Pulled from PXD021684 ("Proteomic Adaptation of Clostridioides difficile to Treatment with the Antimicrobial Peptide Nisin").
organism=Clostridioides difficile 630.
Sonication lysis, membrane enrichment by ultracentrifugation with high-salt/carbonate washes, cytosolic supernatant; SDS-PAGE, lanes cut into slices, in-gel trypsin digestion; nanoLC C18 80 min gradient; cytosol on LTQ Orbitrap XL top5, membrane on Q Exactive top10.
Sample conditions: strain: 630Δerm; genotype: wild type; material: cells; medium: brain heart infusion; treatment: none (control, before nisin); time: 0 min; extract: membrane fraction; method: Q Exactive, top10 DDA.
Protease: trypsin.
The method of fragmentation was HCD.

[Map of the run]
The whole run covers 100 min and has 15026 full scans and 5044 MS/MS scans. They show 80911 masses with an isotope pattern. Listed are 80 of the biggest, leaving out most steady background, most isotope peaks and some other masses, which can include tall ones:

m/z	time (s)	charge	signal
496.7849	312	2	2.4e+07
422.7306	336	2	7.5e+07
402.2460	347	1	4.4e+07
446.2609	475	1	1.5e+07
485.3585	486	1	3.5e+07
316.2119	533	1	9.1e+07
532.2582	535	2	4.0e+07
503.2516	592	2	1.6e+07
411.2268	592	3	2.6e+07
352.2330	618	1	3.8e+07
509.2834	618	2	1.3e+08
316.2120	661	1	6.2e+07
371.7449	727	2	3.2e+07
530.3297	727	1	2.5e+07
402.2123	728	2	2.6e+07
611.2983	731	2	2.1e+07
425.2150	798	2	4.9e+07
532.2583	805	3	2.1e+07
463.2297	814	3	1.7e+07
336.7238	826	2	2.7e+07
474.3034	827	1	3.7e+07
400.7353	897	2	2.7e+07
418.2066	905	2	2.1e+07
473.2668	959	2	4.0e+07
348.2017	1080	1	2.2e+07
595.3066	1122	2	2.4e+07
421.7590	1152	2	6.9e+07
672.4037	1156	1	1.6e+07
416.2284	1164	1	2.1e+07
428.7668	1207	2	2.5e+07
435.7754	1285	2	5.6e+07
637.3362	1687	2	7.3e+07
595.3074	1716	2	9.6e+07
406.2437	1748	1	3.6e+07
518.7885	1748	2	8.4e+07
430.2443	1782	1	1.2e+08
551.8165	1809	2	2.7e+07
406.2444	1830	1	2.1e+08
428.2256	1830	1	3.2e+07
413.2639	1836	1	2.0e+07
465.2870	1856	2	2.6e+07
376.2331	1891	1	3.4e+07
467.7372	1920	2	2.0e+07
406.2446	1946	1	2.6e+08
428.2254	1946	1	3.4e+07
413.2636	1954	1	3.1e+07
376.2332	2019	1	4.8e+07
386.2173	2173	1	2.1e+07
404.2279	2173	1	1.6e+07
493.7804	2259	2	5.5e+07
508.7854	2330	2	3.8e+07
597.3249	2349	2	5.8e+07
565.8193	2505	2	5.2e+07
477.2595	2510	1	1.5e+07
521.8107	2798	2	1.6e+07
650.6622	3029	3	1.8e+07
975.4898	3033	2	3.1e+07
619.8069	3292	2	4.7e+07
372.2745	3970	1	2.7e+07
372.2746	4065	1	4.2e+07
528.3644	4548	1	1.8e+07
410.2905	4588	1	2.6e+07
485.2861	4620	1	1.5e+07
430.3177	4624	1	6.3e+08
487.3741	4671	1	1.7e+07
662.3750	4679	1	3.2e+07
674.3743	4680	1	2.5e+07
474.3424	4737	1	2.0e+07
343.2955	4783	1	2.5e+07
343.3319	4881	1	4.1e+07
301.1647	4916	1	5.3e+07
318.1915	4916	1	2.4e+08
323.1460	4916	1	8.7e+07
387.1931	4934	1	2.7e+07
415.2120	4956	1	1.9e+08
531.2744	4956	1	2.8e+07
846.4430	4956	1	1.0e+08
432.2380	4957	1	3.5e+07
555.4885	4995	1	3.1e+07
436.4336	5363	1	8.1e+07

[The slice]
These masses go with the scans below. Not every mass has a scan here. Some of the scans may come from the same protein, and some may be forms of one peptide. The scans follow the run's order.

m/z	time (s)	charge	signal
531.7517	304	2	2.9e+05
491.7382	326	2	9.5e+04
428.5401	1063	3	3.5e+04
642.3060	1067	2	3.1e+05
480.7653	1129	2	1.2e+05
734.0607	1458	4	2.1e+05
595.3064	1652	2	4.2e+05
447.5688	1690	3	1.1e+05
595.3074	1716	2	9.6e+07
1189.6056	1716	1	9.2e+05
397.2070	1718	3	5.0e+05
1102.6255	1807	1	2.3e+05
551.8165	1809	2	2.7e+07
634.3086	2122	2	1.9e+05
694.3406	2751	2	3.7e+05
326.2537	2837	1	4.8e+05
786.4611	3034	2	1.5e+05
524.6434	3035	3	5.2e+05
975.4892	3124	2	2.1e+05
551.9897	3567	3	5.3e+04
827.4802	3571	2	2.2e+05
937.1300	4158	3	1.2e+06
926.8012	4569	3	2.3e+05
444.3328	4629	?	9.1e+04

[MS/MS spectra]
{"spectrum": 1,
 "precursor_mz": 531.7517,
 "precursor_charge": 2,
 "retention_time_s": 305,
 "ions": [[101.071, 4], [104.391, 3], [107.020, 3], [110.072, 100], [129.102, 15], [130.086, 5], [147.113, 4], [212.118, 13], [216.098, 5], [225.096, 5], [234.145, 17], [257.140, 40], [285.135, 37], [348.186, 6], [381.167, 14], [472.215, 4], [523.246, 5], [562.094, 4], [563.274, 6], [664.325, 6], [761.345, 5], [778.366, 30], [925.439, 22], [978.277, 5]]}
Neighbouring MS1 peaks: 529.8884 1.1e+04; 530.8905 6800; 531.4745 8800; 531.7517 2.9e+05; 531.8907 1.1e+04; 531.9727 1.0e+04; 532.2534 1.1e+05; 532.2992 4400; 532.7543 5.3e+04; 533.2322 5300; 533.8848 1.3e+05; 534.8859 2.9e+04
Best match: HFNTSQNSK
Posterior probability: 99%
Matched peaks: 147.113: y1 | 234.145: y2 | 348.186: y3 | 563.274: y5 | 664.325: y6 | 778.366: y7 | 925.439: y8 | 285.135: b2 | 129.102: y1-H2O | 130.086: y1-NH3 | 761.345: y7-NH3 | 381.167: b3-H2O | 257.140: a2 | 523.246: precursor-NH3++ | 216.098: int(NT) | 101.071: immonium Q | 110.072: immonium H

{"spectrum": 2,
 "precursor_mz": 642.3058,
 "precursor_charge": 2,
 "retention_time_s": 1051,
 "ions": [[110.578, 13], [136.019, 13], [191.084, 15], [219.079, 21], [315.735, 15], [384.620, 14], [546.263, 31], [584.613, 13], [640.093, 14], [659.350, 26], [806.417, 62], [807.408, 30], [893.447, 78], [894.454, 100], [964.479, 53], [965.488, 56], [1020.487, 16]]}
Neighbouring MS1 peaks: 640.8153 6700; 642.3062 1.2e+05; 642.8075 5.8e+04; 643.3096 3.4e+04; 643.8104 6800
Best match: ATM(ox)ASFIENQR
Posterior probability: 99%
Matched peaks: 546.263: y4 | 659.350: y5 | 806.417: y6 | 893.447: y7 | 964.479: y8 | 191.084: int(M(ox)A-CO) | 219.079: int(M(ox)A) | 965.488: y8 13C

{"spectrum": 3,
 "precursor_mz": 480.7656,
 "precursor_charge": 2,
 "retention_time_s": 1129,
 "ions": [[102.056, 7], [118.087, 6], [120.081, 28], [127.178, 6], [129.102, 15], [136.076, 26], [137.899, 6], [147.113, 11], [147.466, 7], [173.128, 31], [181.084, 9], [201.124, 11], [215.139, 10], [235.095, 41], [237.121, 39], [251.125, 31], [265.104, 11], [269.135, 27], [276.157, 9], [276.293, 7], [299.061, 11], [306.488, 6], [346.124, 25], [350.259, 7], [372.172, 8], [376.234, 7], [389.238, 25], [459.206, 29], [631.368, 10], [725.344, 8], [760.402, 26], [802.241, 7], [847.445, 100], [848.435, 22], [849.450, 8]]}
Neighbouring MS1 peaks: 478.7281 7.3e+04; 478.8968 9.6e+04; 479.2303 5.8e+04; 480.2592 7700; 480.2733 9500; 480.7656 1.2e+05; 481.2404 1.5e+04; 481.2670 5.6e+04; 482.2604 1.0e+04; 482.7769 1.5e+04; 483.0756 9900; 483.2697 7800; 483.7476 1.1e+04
Best match: ISEEIIEK
Posterior probability: 95%
Matched peaks: 147.113: y1 | 276.157: y2 | 389.238: y3 | 631.368: y5 | 760.402: y6 | 847.445: y7 | 201.124: b2 | 459.206: b4 | 129.102: y1-H2O | 173.128: a2 | 346.124: int(SEE) | 102.056: immonium E

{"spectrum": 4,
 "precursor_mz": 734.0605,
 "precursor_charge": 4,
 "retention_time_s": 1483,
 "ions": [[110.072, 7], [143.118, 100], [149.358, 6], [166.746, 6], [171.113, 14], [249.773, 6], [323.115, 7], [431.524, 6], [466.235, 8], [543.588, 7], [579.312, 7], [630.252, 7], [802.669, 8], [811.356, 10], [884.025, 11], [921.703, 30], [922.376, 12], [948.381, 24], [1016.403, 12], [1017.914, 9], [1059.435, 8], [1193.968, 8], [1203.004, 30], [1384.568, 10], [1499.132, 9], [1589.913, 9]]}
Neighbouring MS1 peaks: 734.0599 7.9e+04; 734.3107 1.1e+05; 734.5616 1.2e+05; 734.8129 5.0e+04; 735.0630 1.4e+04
Best match: unassigned

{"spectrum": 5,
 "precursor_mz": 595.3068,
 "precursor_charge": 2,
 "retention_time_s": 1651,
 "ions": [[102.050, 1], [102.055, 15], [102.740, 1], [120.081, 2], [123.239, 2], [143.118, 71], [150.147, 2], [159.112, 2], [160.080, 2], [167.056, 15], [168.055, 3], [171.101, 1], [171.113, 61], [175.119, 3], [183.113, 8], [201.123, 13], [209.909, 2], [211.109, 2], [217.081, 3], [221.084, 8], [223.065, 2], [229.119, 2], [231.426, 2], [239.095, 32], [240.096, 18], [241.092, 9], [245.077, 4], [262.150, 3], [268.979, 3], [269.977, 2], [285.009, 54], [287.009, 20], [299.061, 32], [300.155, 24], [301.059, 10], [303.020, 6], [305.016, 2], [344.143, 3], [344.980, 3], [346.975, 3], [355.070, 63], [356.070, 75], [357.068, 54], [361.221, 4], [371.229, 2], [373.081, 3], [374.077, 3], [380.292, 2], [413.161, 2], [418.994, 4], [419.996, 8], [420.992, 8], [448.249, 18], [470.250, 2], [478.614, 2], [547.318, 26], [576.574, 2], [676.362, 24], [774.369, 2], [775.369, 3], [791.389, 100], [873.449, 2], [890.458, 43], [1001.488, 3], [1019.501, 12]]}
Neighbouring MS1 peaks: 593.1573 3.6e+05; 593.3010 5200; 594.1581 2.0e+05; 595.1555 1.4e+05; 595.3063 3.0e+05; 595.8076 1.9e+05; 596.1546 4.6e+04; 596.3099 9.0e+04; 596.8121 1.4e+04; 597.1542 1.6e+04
Best match: GLEVDEVSVSR
Posterior probability: 99%
Matched peaks: 175.119: y1 | 262.150: y2 | 361.221: y3 | 448.249: y4 | 547.318: y5 | 676.362: y6 | 791.389: y7 | 890.458: y8 | 1019.501: y9 | 171.113: b2 | 300.155: b3 | 774.369: y7-NH3 | 1001.488: y9-H2O | 143.118: a2 | 201.123: int(EV-CO) | 211.109: int(EV-H2O) | 217.081: int(DE-CO) | 229.119: int(EV) | 245.077: int(DE) | 344.143: int(EVD) | 102.055: immonium E

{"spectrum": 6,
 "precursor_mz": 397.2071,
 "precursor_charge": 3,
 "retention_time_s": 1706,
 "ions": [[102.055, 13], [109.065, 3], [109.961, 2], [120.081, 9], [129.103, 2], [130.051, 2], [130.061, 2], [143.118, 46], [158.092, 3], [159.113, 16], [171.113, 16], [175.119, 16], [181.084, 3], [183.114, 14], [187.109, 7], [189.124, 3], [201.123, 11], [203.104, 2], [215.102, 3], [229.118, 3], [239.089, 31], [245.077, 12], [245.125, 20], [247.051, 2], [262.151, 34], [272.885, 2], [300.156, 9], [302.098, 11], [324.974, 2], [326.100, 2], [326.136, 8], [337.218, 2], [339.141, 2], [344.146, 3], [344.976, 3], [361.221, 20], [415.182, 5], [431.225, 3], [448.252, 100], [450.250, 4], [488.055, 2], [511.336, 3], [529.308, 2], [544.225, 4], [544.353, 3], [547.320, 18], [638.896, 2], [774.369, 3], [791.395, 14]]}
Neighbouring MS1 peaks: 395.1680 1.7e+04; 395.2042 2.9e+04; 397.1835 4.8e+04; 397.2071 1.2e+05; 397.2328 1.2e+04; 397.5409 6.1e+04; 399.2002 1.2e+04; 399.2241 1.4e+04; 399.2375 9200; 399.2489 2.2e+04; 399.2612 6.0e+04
Same neutral mass as scan 5, in a different charge state. Shared peaks include scan 5's b2, b3, y1, y2, y3, y4, y5 and y7.
Best match: GLEVDEVSVSR
Posterior probability: 99%
Matched peaks: 175.119: y1 | 262.151: y2 | 361.221: y3 | 448.252: y4 | 547.320: y5 | 791.395: y7 | 171.113: b2 | 300.156: b3 | 158.092: y1-NH3 | 245.125: y2-NH3 | 431.225: y4-NH3 | 529.308: y5-H2O | 774.369: y7-NH3 | 143.118: a2 | 159.113: int(VS-CO) | 187.109: int(VS) | 201.123: int(EV-CO) | 215.102: int(VD) | 229.118: int(EV) | 245.077: int(DE) | 326.136: int(EVD-H2O) | 344.146: int(EVD) | 102.055: immonium E

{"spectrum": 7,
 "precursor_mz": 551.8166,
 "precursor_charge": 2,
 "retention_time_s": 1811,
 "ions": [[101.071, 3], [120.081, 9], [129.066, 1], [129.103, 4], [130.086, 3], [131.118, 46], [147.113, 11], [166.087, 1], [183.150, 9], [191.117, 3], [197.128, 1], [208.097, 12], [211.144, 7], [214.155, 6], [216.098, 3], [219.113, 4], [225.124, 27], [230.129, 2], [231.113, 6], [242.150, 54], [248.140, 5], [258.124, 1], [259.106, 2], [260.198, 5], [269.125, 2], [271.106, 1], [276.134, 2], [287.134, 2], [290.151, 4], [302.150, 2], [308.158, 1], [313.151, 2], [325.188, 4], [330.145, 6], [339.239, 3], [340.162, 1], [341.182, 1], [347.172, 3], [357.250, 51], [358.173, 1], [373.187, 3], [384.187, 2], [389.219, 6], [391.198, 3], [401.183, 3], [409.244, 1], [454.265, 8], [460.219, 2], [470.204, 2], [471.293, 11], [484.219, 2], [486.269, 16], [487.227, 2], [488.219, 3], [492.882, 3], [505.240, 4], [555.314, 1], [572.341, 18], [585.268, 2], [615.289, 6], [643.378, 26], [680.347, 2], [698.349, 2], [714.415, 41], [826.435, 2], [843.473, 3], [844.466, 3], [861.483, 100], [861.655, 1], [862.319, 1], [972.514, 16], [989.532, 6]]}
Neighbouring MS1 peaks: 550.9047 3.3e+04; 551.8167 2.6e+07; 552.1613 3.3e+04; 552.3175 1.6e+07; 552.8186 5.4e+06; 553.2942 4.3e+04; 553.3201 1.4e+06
Best match: IQFAATNPIK
Posterior probability: 99%
Matched peaks: 147.113: y1 | 260.198: y2 | 357.250: y3 | 471.293: y4 | 572.341: y5 | 643.378: y6 | 714.415: y7 | 861.483: y8 | 242.150: b2 | 389.219: b3 | 129.103: y1-H2O | 130.086: y1-NH3 | 339.239: y3-H2O | 454.265: y4-NH3 | 555.314: y5-NH3 | 843.473: y8-H2O | 972.514: y9-NH3 | 486.269: y9-H2O++ | 225.124: b2-NH3 | 214.155: a2 | 183.150: int(PI-CO) | 191.117: int(FA-CO) | 211.144: int(PI) | 216.098: int(TN) | 219.113: int(FA) | 248.140: int(QF-CO) | 269.125: int(ATN-H2O) | 276.134: int(QF) | 287.134: int(ATN) | 290.151: int(FAA) | 313.151: int(TNP) | 325.188: int(NPI) | 347.172: int(QFA) | 358.173: int(AATN) | 384.187: int(ATNP) | 391.198: int(FAAT) | 101.071: immonium Q | 120.081: immonium F

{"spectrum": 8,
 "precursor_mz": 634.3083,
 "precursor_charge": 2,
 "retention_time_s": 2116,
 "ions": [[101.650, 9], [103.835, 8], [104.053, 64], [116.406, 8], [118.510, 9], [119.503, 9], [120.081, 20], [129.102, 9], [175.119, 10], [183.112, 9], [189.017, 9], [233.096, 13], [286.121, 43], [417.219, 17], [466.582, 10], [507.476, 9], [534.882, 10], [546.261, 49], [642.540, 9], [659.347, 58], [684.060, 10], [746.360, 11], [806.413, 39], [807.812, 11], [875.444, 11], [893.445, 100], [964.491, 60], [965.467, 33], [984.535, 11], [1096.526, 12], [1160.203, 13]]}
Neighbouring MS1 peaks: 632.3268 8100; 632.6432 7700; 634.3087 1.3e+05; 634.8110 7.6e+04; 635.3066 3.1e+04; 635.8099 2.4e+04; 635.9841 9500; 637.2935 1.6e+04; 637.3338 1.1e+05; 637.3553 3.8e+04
Relative to scan 2, this peptide measures about 15.99 Da lighter. Recurring here: that scan's y4, y5, y6, y7 and y8.
Best match: ATMASFIENQR
Posterior probability: 99%
Matched peaks: 175.119: y1 | 417.219: y3 | 546.261: y4 | 659.347: y5 | 806.413: y6 | 893.445: y7 | 964.491: y8 | 286.121: b3-H2O | 233.096: int(TM) | 104.053: immonium M | 120.081: immonium F

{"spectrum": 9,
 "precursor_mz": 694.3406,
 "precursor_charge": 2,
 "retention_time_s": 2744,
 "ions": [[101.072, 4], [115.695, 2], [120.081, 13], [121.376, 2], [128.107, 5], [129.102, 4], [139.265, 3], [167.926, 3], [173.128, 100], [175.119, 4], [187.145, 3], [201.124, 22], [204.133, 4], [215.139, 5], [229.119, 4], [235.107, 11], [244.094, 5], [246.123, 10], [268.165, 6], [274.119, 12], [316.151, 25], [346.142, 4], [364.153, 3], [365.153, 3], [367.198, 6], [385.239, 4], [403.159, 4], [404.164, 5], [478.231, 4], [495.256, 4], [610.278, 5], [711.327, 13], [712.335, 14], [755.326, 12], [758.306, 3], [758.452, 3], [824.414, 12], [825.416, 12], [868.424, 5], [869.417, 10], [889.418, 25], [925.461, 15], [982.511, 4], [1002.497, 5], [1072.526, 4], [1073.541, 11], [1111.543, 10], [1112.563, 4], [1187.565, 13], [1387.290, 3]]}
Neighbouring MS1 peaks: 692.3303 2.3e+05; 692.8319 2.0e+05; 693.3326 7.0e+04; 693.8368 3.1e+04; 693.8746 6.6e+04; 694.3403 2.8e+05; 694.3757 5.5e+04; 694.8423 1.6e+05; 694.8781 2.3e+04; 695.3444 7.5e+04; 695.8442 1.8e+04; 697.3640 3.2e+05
Best match: SIDFTLTDQYGK
Posterior probability: 99%
Matched peaks: 204.133: y2 | 367.198: y3 | 495.256: y4 | 610.278: y5 | 711.327: y6 | 824.414: y7 | 925.461: y8 | 1072.526: y9 | 1187.565: y10 | 201.124: b2 | 316.151: b3 | 129.102: y1-H2O | 478.231: y4-NH3 | 173.128: a2 | 187.145: int(TL-CO) | 215.139: int(TL) | 229.119: int(ID) | 244.094: int(DQ) | 346.142: int(DFT-H2O) | 364.153: int(DFT) | 101.072: immonium Q | 120.081: immonium F | 825.416: y7 13C

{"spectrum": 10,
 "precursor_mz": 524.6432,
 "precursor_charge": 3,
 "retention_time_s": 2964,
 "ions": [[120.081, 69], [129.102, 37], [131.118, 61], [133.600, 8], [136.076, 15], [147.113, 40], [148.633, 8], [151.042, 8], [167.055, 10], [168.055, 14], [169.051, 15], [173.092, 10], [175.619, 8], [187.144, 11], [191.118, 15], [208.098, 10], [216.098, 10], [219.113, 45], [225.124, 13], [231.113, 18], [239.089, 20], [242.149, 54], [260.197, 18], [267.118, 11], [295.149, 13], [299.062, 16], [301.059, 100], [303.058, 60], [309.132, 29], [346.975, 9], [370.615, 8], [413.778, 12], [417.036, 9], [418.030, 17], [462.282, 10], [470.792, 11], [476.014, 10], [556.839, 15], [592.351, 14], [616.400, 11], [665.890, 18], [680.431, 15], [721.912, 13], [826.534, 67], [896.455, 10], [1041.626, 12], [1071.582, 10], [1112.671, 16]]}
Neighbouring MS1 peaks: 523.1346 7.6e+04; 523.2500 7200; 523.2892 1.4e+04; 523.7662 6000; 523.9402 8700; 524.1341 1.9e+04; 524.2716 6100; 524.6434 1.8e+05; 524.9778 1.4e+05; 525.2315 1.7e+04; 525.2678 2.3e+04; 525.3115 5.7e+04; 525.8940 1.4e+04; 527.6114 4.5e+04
Compared with scan 7, this peptide measures about 469.29 Da heavier. The peaks in common include scan 7's b2, y1 and y2. Moved by the same mass: scan 7's y3 to 826.534 (y7 here), y5 to 1041.626 (y9 here), y6 to 1112.671 (y10 here).
Best match: IQFAATNPIKEVLK
Posterior probability: 99%
Matched peaks: 147.113: y1 | 260.197: y2 | 616.400: y5 | 826.534: y7 | 413.778: y7++ | 470.792: y8++ | 1041.626: y9 | 1112.671: y10 | 556.839: y10++ | 592.351: y11++ | 665.890: y12++ | 242.149: b2 | 129.102: y1-H2O | 462.282: y8-NH3++ | 225.124: b2-NH3 | 680.431: int(PIKEVL) | 120.081: immonium F

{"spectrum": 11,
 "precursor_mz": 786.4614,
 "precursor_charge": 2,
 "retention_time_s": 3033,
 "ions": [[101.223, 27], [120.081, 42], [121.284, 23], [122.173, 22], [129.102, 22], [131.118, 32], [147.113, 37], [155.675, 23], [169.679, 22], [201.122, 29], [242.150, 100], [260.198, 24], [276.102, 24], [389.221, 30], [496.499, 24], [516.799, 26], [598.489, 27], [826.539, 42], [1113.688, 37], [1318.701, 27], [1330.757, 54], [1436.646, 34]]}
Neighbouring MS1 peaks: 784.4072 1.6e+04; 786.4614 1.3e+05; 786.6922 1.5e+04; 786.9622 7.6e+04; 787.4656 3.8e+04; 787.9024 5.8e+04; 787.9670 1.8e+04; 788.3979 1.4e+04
Same neutral mass as scan 10, at another charge. Recurring here: that scan's b2, y1, y2 and y7.
Best match: IQFAATNPIKEVLK
Posterior probability: 90%
Matched peaks: 147.113: y1 | 260.198: y2 | 826.539: y7 | 1330.757: y12 | 242.150: b2 | 389.221: b3 | 129.102: y1-H2O | 120.081: immonium F

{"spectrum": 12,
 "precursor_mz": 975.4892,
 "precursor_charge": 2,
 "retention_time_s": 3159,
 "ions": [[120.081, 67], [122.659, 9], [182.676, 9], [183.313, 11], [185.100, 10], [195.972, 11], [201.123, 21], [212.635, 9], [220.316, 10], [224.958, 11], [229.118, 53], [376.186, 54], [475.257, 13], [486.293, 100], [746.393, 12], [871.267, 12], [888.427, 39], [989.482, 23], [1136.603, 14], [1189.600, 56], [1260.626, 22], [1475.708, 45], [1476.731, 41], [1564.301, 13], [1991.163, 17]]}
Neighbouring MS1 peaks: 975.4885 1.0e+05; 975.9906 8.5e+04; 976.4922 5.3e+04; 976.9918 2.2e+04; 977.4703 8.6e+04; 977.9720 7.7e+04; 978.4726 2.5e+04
Best match: DLFVSQASLTGESEPIEK
Posterior probability: 90%
Matched peaks: 486.293: y4 | 888.427: y8 | 989.482: y9 | 1189.600: y11 | 1260.626: y12 | 1475.708: y14 | 229.118: b2 | 376.186: b3 | 475.257: b4 | 201.123: a2 | 120.081: immonium F

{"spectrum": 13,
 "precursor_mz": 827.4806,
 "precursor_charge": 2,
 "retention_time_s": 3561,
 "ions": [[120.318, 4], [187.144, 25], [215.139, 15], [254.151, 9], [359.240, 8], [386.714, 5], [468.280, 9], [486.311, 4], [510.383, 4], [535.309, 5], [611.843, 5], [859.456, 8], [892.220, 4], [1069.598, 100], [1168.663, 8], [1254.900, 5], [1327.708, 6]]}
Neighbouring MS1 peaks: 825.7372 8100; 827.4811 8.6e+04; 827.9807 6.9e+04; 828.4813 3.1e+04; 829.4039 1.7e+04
Best match: TILGTVPISANIDALR
Posterior probability: 90%
Matched peaks: 359.240: y3 | 859.456: y8 | 1069.598: y10 | 535.309: y10++ | 1168.663: y11 | 215.139: b2 | 468.280: b5-H2O | 187.144: a2

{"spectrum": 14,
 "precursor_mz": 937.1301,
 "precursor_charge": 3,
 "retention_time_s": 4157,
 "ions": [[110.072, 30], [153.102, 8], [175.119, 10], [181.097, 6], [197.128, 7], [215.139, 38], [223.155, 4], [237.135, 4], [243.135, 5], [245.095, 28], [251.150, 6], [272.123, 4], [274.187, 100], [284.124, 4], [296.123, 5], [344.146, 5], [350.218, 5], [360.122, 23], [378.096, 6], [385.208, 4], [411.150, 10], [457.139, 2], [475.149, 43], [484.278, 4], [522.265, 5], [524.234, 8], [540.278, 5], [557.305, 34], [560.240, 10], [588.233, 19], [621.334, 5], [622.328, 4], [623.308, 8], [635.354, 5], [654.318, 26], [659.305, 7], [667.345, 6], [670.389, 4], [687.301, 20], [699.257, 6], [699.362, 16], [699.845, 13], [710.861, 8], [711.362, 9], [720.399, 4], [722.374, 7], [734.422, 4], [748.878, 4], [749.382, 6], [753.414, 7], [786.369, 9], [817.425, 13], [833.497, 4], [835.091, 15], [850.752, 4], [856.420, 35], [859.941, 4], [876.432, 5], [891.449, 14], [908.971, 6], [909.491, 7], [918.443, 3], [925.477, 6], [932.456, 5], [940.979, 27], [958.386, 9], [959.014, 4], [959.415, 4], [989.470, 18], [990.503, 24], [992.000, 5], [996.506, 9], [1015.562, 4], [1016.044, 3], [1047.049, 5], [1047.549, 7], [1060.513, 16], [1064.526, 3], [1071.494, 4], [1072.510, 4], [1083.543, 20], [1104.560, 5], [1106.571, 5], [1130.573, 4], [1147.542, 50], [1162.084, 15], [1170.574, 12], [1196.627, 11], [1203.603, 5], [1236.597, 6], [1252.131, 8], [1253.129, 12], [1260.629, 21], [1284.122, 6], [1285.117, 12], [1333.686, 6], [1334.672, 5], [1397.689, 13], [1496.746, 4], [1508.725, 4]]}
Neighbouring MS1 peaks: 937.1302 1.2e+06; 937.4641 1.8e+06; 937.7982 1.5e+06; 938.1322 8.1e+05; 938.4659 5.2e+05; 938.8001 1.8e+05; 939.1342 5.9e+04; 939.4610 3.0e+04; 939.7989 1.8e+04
Best match: ELPM(ox)DDLVVGDIVHLSAGDM(ox)IPADVR
Posterior probability: 50%
Other contenders: EIPM(ox)DDLVVGDIVHLSAGDM(ox)IPADVR (50%)
Leucine and isoleucine cannot be told apart here.
Matched peaks for the first candidate: 175.119: y1 | 274.187: y2 | 557.305: y5 | 670.389: y6 | 817.425: y7 | 932.456: y8 | 989.470: y9 | 1060.513: y10 | 1147.542: y11 | 1260.629: y12 | 1397.689: y13 | 1496.746: y14 | 748.878: y14++ | 891.449: y17++ | 940.979: y18++ | 990.503: y19++ | 1047.049: y20++ | 1104.560: y21++ | 1162.084: y22++ | 1284.122: y24++ | 856.420: y24+++ | 243.135: b2 | 540.278: y5-NH3 | 925.477: y9-CH4SO | 996.506: y10-CH4SO | 1083.543: y11-CH4SO | 1196.627: y12-CH4SO | 1333.686: y13-CH4SO | 1252.131: y24-CH4SO++ | 699.257: b6-H2O | 215.139: a2 | 223.155: int(HL-CO) | 237.135: int(VH) | 245.095: int(PM(ox)) | 251.150: int(HL) | 272.123: int(VGD) | 284.124: int(PAD) | 344.146: int(DDL) | 350.218: int(IVH) | 360.122: int(PM(ox)D) | 378.096: int(M(ox)DD) | 385.208: int(VGDI) | 475.149: int(PM(ox)DD) | 588.233: int(PM(ox)DDL) | 687.301: int(PM(ox)DDLV) | 110.072: immonium H | 749.382: y14++ 13C | 1047.549: y20++ 13C

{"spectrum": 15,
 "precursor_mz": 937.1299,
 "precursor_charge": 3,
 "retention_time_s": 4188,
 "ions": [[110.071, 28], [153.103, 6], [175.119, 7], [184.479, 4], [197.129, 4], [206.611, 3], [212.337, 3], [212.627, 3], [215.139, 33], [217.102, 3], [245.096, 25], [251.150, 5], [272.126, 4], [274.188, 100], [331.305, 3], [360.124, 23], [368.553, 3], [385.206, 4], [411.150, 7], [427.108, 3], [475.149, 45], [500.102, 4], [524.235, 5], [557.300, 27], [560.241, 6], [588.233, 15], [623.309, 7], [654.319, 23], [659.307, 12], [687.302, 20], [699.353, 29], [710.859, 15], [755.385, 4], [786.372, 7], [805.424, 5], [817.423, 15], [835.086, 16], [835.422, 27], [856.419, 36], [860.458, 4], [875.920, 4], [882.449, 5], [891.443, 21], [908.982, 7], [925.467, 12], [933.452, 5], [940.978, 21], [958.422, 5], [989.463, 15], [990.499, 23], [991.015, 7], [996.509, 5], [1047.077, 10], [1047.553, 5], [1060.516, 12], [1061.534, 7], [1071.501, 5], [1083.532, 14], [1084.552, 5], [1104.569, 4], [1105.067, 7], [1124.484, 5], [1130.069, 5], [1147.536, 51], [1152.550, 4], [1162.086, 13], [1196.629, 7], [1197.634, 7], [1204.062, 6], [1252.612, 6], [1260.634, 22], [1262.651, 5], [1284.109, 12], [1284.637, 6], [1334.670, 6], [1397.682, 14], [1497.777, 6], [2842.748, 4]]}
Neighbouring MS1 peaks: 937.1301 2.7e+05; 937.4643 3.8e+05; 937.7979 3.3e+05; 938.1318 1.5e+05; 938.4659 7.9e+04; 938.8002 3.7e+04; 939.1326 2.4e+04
Best match: ELPM(ox)DDLVVGDIVHLSAGDM(ox)IPADVR
Posterior probability: 50%
Other contenders: EIPM(ox)DDLVVGDIVHLSAGDM(ox)IPADVR (50%)
Leucine and isoleucine cannot be told apart here.
Matched peaks for the first candidate: 175.119: y1 | 274.188: y2 | 557.300: y5 | 817.423: y7 | 989.463: y9 | 1060.516: y10 | 1147.536: y11 | 1260.634: y12 | 1397.682: y13 | 699.353: y13++ | 805.424: y15++ | 891.443: y17++ | 940.978: y18++ | 990.499: y19++ | 1047.077: y20++ | 1104.569: y21++ | 1162.086: y22++ | 1284.109: y24++ | 856.419: y24+++ | 996.509: y10-CH4SO | 1196.629: y12-CH4SO | 882.449: y17-H2O++ | 908.982: y18-CH4SO++ | 215.139: a2 | 217.102: int(PM(ox)-CO) | 245.096: int(PM(ox)) | 251.150: int(HL) | 272.126: int(VGD) | 360.124: int(PM(ox)D) | 385.206: int(VGDI) | 475.149: int(PM(ox)DD) | 588.233: int(PM(ox)DDL) | 687.302: int(PM(ox)DDLV) | 110.071: immonium H | 1105.067: y21++ 13C | 1197.634: y12-CH4SO 13C

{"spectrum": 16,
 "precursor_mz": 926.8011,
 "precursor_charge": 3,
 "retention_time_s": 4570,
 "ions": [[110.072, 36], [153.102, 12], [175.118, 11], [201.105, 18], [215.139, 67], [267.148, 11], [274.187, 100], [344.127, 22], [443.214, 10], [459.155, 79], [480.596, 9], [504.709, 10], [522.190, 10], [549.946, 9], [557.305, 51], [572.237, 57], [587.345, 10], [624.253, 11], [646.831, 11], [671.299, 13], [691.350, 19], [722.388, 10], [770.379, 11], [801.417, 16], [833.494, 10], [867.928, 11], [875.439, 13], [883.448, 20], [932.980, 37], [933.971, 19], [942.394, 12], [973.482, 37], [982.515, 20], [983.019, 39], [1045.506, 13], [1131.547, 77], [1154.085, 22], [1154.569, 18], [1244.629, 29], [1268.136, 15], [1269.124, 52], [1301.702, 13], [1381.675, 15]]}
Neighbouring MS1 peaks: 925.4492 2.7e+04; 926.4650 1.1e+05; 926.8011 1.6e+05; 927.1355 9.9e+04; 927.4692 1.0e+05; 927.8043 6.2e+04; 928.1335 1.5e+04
Best match: ELPMDDLVVGDIVHLSAGDMIPADVR via the M+1 peak
Posterior probability: 50%
Other contenders: EIPMDDLVVGDIVHLSAGDMIPADVR via the M+1 peak (50%)
Leucine and isoleucine cannot be told apart here.
Matched peaks for the first candidate: 175.118: y1 | 274.187: y2 | 557.305: y5 | 801.417: y7 | 973.482: y9 | 1131.547: y11 | 1244.629: y12 | 1381.675: y13 | 691.350: y13++ | 883.448: y17++ | 932.980: y18++ | 982.515: y19++ | 1154.085: y22++ | 1268.136: y24++ | 1045.506: b20-H2O++ | 215.139: a2 | 344.127: int(PMD) | 443.214: int(DDLV) | 459.155: int(PMDD) | 572.237: int(PMDDL) | 110.072: immonium H | 983.019: y19++ 13C

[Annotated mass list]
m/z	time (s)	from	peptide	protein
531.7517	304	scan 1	HFNTSQNSK	Cytochrome C assembly protein (Q184J9)
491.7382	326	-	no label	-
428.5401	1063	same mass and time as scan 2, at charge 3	ATM(ox)ASFIENQR	Cytochrome C assembly protein (Q184J9)
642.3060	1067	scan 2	ATM(ox)ASFIENQR	Cytochrome C assembly protein (Q184J9)
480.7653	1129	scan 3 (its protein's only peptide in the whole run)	ISEEIIEK	Transcription antiterminator, PTS operon regulator (Q184L9) (rests on one peptide)
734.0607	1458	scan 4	no label	-
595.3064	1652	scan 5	GLEVDEVSVSR	mgtA
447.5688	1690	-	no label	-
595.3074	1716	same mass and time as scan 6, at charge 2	GLEVDEVSVSR	mgtA
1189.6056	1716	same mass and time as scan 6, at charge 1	GLEVDEVSVSR	mgtA
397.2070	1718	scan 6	GLEVDEVSVSR	mgtA
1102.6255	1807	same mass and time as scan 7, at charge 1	IQFAATNPIK	mgtA
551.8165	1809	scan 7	IQFAATNPIK	mgtA
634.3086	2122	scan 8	ATMASFIENQR	Cytochrome C assembly protein (Q184J9)
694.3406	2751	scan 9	SIDFTLTDQYGK	Cytochrome C assembly protein (Q184J9)
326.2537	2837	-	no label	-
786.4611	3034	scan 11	IQFAATNPIKEVLK	mgtA
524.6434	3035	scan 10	IQFAATNPIKEVLK	mgtA
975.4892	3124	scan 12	DLFVSQASLTGESEPIEK	mgtA
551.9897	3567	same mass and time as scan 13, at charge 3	TILGTVPISANIDALR	atpI
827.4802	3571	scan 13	TILGTVPISANIDALR	atpI
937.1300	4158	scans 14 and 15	ELPM(ox)DDLVVGDIVHLSAGDM(ox)IPADVR (I or L uncertain)	mgtA
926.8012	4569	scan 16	ELPMDDLVVGDIVHLSAGDMIPADVR via the M+1 peak (I or L uncertain)	mgtA
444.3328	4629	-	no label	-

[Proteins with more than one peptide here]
- Scans 1, 2, 8 and 9: 3 peptides of Cytochrome C assembly protein (CD630_30100, Q184J9). These scans cover residues 231-239, 285-296 and 413-423 of its 425 residues.
- Scans 5, 6, 7, 10, 11, 12, 14, 15 and 16: 5 peptides of Magnesium-transporting ATPase, P-type 1 (mgtA, Q180M0). These scans cover residues 27-40, 48-58, 169-194 and 200-217 of its 921 residues.